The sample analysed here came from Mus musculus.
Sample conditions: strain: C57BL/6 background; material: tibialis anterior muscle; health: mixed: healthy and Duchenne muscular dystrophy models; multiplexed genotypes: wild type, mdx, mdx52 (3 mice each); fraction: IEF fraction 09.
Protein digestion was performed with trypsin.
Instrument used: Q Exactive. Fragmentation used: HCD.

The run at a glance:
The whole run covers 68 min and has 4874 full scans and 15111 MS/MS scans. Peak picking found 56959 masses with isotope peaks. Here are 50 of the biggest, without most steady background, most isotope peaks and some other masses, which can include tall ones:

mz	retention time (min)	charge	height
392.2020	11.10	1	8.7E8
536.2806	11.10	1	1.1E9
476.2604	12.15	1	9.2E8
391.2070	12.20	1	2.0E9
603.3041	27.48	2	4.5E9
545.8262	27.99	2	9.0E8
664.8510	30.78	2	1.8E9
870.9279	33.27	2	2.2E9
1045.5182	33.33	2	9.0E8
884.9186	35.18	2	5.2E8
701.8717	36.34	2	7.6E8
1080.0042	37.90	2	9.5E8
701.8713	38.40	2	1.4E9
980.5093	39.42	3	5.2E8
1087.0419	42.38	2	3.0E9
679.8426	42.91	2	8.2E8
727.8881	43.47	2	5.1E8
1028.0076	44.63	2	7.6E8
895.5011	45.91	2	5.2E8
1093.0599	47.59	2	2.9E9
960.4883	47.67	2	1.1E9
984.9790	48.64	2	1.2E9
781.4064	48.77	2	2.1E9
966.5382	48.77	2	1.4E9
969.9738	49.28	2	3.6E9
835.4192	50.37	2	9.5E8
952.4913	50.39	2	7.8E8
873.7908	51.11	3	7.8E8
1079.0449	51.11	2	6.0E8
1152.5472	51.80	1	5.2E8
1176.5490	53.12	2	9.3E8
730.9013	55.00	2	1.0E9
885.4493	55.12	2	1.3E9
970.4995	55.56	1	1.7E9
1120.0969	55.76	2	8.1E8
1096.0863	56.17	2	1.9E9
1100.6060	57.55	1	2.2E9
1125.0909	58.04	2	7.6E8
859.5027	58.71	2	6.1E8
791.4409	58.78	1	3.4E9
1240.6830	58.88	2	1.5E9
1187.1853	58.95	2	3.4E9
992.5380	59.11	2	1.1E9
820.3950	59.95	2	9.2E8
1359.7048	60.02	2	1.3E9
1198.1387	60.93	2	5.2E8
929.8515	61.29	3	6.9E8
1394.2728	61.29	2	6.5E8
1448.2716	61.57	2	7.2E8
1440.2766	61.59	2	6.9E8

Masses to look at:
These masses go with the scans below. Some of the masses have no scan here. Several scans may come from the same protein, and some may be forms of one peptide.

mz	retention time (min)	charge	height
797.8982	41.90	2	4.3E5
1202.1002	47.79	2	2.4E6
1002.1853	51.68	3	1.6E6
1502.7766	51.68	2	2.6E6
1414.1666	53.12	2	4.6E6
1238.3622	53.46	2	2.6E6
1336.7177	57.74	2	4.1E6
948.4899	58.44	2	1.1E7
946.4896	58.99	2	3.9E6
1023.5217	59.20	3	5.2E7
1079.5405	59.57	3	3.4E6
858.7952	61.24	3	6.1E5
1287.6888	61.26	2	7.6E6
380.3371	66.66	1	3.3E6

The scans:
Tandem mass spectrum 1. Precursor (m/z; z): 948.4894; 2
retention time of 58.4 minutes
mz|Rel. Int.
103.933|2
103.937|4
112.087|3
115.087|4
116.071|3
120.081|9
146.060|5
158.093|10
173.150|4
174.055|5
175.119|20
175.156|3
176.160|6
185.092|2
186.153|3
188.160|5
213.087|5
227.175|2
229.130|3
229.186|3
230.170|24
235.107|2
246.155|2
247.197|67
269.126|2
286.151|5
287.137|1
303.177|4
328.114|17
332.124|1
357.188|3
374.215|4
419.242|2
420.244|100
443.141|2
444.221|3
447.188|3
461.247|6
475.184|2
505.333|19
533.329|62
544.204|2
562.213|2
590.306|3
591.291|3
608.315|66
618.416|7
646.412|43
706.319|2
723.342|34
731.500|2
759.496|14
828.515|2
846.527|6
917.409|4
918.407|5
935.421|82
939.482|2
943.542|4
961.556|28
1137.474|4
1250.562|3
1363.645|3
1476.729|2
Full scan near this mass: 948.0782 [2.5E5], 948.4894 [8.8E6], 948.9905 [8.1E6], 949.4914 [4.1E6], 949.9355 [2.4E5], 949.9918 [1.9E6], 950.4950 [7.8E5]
Peptide: (tmt)-W(kyn)LLLSDPDDFSAGAR [0.90]
From: Dysferlin (Dysf, Q9ESD7)
Interpreted peaks:
y1: 175.119
y2: 246.155
y3: 303.177
y4: 374.215
y5: 461.247
y6: 608.315
y7: 723.342
y9: 935.421
y11: 1137.474
y12: 1250.562
y13: 1363.645
y14: 1476.729
b1: 420.244
b2: 533.329
b3: 646.412
b4: 759.496
b5: 846.527
b6: 961.556
y1-NH3: 158.093
y2-NH3: 229.130
y3-NH3: 286.151
y4-NH3: 357.188
y5-NH3: 444.221
y6-H2O: 590.306
y6-NH3: 591.291
y7-NH3: 706.319
y9-H2O: 917.409
b5-H2O: 828.515
b6-H2O: 943.542
a2: 505.333
a3: 618.416
a4: 731.500
p-H2O^2: 939.482
DP-CO internal: 185.092
DP internal: 213.087
LL internal: 227.175
FS internal: 235.107
SAGA internal: 287.137
DPD internal: 328.114
DPDD internal: 443.141
PDDF internal: 475.184
PDDFS internal: 562.213
imm R-NH3: 112.087
imm F: 120.081
tag ion: 230.170

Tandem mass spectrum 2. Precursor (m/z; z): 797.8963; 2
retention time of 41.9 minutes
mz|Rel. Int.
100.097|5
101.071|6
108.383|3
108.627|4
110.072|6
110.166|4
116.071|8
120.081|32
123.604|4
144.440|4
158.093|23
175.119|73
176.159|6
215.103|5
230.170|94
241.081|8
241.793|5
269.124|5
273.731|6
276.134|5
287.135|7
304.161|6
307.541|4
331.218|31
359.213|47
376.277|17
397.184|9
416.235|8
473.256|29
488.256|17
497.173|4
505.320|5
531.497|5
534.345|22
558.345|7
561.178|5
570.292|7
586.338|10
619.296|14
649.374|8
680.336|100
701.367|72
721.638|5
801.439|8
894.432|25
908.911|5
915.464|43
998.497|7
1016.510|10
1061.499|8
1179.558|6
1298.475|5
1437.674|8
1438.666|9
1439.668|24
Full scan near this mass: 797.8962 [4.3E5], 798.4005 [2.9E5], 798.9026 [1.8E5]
Peptide: (tmt)-EGGIDVDTFQER [0.99]
From: General transcription factor IIE subunit 1 (Gtf2e1, Q9D0D5)
Interpreted peaks:
y1: 175.119
y2: 304.161
y5: 680.336
y7: 894.432
y10: 1179.558
b1: 359.213
b2: 416.235
b3: 473.256
b4: 586.338
b5: 701.367
b7: 915.464
b8: 1016.510
y1-NH3: 158.093
y2-NH3: 287.135
b8-H2O: 998.497
a1: 331.218
a4: 558.345
DV internal: 215.103
FQ internal: 276.134
imm Q: 101.071
imm F: 120.081
tag ion: 230.170

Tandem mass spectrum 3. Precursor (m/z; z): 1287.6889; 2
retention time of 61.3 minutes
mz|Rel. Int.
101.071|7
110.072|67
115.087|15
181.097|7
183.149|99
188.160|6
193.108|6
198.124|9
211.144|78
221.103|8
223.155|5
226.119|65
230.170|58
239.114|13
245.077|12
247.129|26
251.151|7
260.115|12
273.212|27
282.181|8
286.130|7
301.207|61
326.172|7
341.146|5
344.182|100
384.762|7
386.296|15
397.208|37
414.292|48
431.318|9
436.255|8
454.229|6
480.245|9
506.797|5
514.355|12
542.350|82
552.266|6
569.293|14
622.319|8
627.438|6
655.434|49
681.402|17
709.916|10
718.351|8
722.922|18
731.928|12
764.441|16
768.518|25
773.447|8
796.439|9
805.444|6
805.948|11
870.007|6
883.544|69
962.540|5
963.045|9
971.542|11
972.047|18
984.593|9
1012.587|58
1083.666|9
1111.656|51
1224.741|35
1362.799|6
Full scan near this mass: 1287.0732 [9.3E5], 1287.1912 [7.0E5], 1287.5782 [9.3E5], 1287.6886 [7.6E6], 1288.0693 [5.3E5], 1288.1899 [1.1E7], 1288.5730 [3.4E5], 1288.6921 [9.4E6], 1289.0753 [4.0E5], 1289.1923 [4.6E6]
Peptide: (tmt)-ALQLLDEVLHTM(ox)PIADPQPLD [0.99]
From: Mothers against decapentaplegic homolog 4 (Smad4, P97471)
Interpreted peaks:
y2: 247.129
y3: 344.182
y5: 569.293
b1: 301.207
b2: 414.292
b3: 542.350
b4: 655.434
b5: 768.518
b6: 883.544
b7: 1012.587
b8: 1111.656
b9: 1224.741
b10^2: 681.402
b11^2: 731.928
b12^2: 805.444
y3-H2O: 326.172
y4-H2O: 454.229
y5-NH3: 552.266
b11-H2O^2: 722.922
b12-H2O^2: 796.439
a1: 273.212
a2: 386.296
a3: 514.355
a4: 627.438
a7: 984.593
a8: 1083.666
PI-CO internal: 183.149
PQ-CO internal: 198.124
PI internal: 211.144
HT-H2O internal: 221.103
LH-CO internal: 223.155
PQ internal: 226.119
HT internal: 239.114
DE internal: 245.077
LH internal: 251.151
PIA internal: 282.181
DPQ internal: 341.146
PIAD internal: 397.208
PQPL internal: 436.255
PIADPQ internal: 622.319
imm Q: 101.071
imm H: 110.072
tag ion: 230.170
b12^2 M+1: 805.948

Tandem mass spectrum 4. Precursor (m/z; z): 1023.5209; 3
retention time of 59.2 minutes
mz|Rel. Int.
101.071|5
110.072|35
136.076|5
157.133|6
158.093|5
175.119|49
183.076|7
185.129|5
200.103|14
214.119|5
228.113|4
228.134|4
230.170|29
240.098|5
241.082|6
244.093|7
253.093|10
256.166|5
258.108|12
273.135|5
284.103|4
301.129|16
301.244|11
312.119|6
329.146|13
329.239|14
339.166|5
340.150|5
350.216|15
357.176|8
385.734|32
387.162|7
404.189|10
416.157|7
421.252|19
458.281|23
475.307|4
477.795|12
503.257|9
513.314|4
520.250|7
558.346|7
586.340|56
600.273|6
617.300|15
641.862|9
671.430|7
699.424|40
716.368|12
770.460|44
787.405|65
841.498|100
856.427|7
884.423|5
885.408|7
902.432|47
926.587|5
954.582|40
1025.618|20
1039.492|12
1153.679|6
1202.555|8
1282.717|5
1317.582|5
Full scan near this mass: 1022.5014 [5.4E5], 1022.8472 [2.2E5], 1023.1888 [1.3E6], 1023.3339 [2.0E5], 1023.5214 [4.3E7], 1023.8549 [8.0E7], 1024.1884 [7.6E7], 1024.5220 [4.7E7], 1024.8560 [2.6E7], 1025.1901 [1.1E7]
Peptide: (tmt)-VEQIAAIAQELNELDYHDAVNVNDR [0.99]
From: Alpha-actinin-2 (Actn2, Q9JI91)
Interpreted peaks:
y1: 175.119
y3: 404.189
y4: 503.257
y5: 617.300
y6: 716.368
y7: 787.405
y8: 902.432
y9: 1039.492
y9^2: 520.250
y10: 1202.555
y11: 1317.582
b1: 329.239
b2: 458.281
b3: 586.340
b4: 699.424
b5: 770.460
b6: 841.498
b7: 954.582
b8: 1025.618
b9: 1153.679
b10: 1282.717
y1-NH3: 158.093
y3-NH3: 387.162
y5-NH3: 600.273
y8-H2O: 884.423
y8-NH3: 885.408
a1: 301.244
a3: 558.346
a4: 671.430
a7: 926.587
IA-CO internal: 157.133
IA internal: 185.129
AQ internal: 200.103
VN internal: 214.119
LN internal: 228.134
EQ-H2O internal: 240.098
NE internal: 244.093
HD internal: 253.093
IAA internal: 256.166
EQ internal: 258.108
YH-CO internal: 273.135
YH internal: 301.129
AQE internal: 329.146
ELN-H2O internal: 339.166
ELN internal: 357.176
DYH internal: 416.157
imm Q: 101.071
imm H: 110.072
imm Y: 136.076
tag ion: 230.170

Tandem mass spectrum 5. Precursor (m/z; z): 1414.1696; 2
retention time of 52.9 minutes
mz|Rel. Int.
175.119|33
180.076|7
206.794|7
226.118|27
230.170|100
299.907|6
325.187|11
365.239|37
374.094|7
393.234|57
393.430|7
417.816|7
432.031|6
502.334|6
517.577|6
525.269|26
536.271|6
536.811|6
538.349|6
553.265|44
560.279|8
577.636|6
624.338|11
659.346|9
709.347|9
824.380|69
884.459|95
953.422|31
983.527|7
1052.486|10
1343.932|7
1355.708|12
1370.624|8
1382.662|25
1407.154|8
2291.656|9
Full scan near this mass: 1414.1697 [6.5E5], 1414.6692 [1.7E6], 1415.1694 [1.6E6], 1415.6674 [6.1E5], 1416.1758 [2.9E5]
Peptide: (tmt)-YC(cam)VGDEVSM(ox)ADVC(cam)LVPQVANAER [0.99]
From: Maleylacetoacetate isomerase (Gstz1, Q9WVL0)
Interpreted peaks:
y1: 175.119
y5: 560.279
y6: 659.346
y8: 884.459
y9: 983.527
y12: 1355.708
b1: 393.234
b2: 553.265
b4: 709.347
b5: 824.380
b6: 953.422
b7: 1052.486
a1: 365.239
a2: 525.269
a3: 624.338
PQ internal: 226.118
VPQ internal: 325.187
tag ion: 230.170

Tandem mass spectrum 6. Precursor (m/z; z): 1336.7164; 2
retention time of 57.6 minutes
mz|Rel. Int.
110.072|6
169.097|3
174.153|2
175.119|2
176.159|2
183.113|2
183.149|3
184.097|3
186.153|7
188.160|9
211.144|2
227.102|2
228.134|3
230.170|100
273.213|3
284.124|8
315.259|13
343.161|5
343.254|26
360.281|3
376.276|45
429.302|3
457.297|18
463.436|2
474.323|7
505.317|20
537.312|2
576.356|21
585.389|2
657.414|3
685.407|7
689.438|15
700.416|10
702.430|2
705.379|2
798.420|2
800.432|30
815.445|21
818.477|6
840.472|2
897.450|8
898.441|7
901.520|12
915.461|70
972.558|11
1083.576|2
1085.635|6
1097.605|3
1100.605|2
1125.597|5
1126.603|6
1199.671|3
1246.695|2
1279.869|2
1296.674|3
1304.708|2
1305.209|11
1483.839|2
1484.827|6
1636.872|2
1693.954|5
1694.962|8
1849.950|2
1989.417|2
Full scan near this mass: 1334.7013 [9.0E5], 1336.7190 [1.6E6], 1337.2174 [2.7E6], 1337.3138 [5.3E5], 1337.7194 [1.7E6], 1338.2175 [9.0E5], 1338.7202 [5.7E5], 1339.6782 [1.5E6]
Peptide: (tmt)-LNK(succ)DDPIGNINLAM(ox)EIAEK(tmt) [0.90]
From: Alpha-actinin-2 (Actn2, Q9JI91)
Interpreted peaks:
y1: 376.276
y2: 505.317
y3: 576.356
y4: 689.438
y5: 818.477
b1: 343.254
b2: 457.297
b3: 685.407
b4: 800.432
b5: 915.461
b7: 1125.597
b10^2: 705.379
b12: 1636.872
y6-CH4SO: 901.520
y7-CH4SO: 972.558
y8-CH4SO: 1085.635
y12-CH4SO: 1483.839
b5-H2O: 897.450
b5-NH3: 898.441
a1: 315.259
a2: 429.302
a3: 657.414
a7: 1097.605
p-CH4SO^2: 1304.708
PI-CO internal: 183.149
PI internal: 211.144
NI internal: 228.134
NK(succ) internal: 343.161
tag ion: 230.170
b7 M+1: 1126.603

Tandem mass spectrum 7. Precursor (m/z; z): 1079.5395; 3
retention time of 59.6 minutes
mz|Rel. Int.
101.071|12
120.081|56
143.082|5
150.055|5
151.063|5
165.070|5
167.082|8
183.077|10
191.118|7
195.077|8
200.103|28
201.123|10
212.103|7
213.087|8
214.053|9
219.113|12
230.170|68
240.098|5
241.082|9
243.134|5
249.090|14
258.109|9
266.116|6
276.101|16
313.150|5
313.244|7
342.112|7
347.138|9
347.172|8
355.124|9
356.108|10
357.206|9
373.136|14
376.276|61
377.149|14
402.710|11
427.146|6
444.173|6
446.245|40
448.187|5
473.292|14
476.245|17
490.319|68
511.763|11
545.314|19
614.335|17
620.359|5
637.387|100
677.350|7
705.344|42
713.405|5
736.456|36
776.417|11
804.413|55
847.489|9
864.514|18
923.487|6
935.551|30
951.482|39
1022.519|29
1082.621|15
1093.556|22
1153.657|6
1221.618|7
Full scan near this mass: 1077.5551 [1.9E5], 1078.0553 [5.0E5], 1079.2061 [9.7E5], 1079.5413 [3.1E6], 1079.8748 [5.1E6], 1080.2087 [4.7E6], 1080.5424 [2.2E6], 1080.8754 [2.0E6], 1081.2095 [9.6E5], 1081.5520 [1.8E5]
Peptide: (tmt)-TDVC(cam)VFAAQEDLETM(ox)QAFAQVFNK(tmt) [0.99]
From: eIF5-mimic protein 2 (Bzw1, Q9CQC6)
Interpreted peaks:
y1: 376.276
y2: 490.319
y3: 637.387
y4: 736.456
y5: 864.514
y6: 935.551
y7: 1082.621
y8: 1153.657
b2: 446.245
b3: 545.314
b4: 705.344
b5: 804.413
b6: 951.482
b7: 1022.519
b8: 1093.556
b9: 1221.618
y2-NH3: 473.292
y3-NH3: 620.359
y5-NH3: 847.489
a4: 677.350
a5: 776.417
a6: 923.487
AA internal: 143.082
FA-CO internal: 191.118
AQ internal: 200.103
FA internal: 219.113
QE-H2O internal: 240.098
LE internal: 243.134
TM(ox) internal: 249.090
QE internal: 258.109
M(ox)Q internal: 276.101
M(ox)QA internal: 347.138
QAF internal: 347.172
QED-H2O internal: 355.124
QED internal: 373.136
TM(ox)Q internal: 377.149
AQED internal: 444.173
TM(ox)QA internal: 448.187
imm Q: 101.071
imm F: 120.081
tag ion: 230.170

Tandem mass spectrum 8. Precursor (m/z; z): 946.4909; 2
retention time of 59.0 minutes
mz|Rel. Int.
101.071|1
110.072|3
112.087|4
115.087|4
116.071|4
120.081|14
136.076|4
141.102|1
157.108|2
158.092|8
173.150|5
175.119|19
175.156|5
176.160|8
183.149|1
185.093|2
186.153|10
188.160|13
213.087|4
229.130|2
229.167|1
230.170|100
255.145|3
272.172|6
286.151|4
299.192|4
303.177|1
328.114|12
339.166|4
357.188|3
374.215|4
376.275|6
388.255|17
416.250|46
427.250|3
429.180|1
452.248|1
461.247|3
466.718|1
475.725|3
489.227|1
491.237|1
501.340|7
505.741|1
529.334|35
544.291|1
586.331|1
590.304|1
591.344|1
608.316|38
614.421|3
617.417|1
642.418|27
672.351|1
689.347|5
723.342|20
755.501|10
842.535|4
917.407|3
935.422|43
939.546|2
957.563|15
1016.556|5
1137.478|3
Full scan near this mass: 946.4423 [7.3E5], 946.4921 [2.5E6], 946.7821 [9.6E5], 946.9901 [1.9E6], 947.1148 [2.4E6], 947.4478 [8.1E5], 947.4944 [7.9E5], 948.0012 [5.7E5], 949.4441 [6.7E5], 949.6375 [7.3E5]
Against scan 1, the neutral mass is about 4.00 Da lighter. Shared peaks include that scan's y1, y3, y4, y5, y6, y7, y9 and y11. Moved by the same mass: that scan's b1 to 416.250, b2 to 529.334, b3 to 642.418, b4 to 755.501, b5 to 842.535.
Peptide: (tmt)-WLLLSDPDDFSAGAR [0.99]
From: Dysferlin (Dysf, Q9ESD7)
Interpreted peaks:
y1: 175.119
y3: 303.177
y4: 374.215
y5: 461.247
y6: 608.316
y7: 723.342
y9: 935.422
y11: 1137.478
b1: 416.250
b2: 529.334
b3: 642.418
b4: 755.501
b5: 842.535
b6: 957.563
y1-H2O: 157.108
y1-NH3: 158.092
y2-NH3: 229.130
y3-NH3: 286.151
y4-NH3: 357.188
y6-H2O: 590.304
y9-H2O: 917.407
b6-H2O: 939.546
a1: 388.255
a2: 501.340
a3: 614.421
DP-CO internal: 185.093
DP internal: 213.087
DPD internal: 328.114
imm R-NH3: 112.087
imm F: 120.081
tag ion: 230.170

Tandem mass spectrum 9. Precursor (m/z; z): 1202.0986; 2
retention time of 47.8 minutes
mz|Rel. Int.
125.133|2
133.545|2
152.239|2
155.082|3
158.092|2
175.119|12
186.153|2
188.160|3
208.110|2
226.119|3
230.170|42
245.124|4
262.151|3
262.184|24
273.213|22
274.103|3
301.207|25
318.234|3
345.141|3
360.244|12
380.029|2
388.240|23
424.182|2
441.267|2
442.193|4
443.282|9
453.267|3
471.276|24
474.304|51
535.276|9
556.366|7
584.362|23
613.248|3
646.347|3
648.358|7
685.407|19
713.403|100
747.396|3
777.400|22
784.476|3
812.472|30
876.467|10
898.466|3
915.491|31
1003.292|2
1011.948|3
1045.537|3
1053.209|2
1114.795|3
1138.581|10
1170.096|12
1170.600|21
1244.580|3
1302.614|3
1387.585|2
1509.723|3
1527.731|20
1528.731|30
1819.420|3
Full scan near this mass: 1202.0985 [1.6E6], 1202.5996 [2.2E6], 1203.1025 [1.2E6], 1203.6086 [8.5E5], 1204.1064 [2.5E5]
Peptide: (tmt)-ASM(ox)LEVPGAEEEPATGDLVSR [0.99]
From: Alpha-protein kinase 3 (Alpk3, Q924C5)
Interpreted peaks:
y1: 175.119
y2: 262.151
y4: 474.304
y6: 646.347
y7: 747.396
y9: 915.491
y12: 1302.614
y15: 1527.731
b1: 301.207
b2: 388.240
b3: 535.276
b4: 648.358
b5: 777.400
b6: 876.467
y1-NH3: 158.092
y2-NH3: 245.124
y9-NH3: 898.466
y15-H2O: 1509.723
b3-CH4SO: 471.276
b4-CH4SO: 584.362
b5-CH4SO: 713.403
b6-CH4SO: 812.472
a1: 273.213
a2: 360.244
p-CH4SO^2: 1170.096
PGA internal: 226.119
TGD internal: 274.103
ATGD internal: 345.141
PATGD internal: 442.193
PGAEEE internal: 613.248
tag ion: 230.170
p-CH4SO^2 M+1: 1170.600
y15 M+1: 1528.731

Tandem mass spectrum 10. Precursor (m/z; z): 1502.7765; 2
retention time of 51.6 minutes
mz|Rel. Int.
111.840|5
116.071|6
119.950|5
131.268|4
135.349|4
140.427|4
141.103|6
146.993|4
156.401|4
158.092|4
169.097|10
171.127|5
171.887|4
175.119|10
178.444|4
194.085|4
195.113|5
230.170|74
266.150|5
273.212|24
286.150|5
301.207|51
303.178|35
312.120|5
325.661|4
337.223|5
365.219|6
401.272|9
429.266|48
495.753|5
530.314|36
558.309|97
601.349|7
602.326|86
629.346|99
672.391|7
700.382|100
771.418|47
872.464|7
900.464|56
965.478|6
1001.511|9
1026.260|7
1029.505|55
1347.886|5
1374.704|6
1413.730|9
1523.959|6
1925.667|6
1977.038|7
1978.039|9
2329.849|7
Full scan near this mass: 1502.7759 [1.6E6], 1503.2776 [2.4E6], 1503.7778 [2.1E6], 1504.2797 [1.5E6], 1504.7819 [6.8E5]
Peptide: (tmt)-AQEAAAEEPPPAVTPAASVSALDLGEQR [0.90]
From: Centromere protein V (Cenpv, Q9CXS4)
Interpreted peaks:
y1: 175.119
y2: 303.178
y5: 602.326
y14: 1413.730
b1: 301.207
b2: 429.266
b3: 558.309
b4: 629.346
b5: 700.382
b6: 771.418
b7: 900.464
b8: 1029.505
y1-NH3: 158.092
y2-NH3: 286.150
a1: 273.212
a2: 401.272
a3: 530.314
a4: 601.349
a5: 672.391
a7: 872.464
a8: 1001.511
PA-CO internal: 141.103
PA internal: 169.097
PP internal: 195.113
PPA internal: 266.150
PPAV internal: 365.219
tag ion: 230.170

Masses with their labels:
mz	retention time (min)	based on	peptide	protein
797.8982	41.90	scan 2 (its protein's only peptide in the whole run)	(tmt)-EGGIDVDTFQER	Gtf2e1 (rests on one peptide)
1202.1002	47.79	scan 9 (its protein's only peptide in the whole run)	(tmt)-ASM(ox)LEVPGAEEEPATGDLVSR	Alpk3 (rests on one peptide)
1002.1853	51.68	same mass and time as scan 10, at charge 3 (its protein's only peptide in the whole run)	(tmt)-AQEAAAEEPPPAVTPAASVSALDLGEQR	Cenpv (rests on one peptide)
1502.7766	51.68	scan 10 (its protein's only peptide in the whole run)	(tmt)-AQEAAAEEPPPAVTPAASVSALDLGEQR	Cenpv (rests on one peptide)
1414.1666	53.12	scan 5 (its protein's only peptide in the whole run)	(tmt)-YC(cam)VGDEVSM(ox)ADVC(cam)LVPQVANAER	Gstz1 (rests on one peptide)
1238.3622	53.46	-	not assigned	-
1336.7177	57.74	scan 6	(tmt)-LNK(succ)DDPIGNINLAM(ox)EIAEK(tmt)	Actn2
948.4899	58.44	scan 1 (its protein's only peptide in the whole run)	(tmt)-W(kyn)LLLSDPDDFSAGAR	Dysf (rests on one peptide)
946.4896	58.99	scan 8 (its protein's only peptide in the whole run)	(tmt)-WLLLSDPDDFSAGAR	Dysf (rests on one peptide)
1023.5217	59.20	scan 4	(tmt)-VEQIAAIAQELNELDYHDAVNVNDR	Actn2
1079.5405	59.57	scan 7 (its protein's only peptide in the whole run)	(tmt)-TDVC(cam)VFAAQEDLETM(ox)QAFAQVFNK(tmt)	Bzw1 (rests on one peptide)
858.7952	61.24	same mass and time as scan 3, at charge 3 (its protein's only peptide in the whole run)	(tmt)-ALQLLDEVLHTM(ox)PIADPQPLD	Smad4 (rests on one peptide)
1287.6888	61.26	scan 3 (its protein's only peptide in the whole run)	(tmt)-ALQLLDEVLHTM(ox)PIADPQPLD	Smad4 (rests on one peptide)
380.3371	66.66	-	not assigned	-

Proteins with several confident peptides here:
- Scans 4 and 6: 2 peptides of Alpha-actinin-2 (Actn2, Q9JI91). These scans cover residues 203-221 and 458-482 of its 894 residues.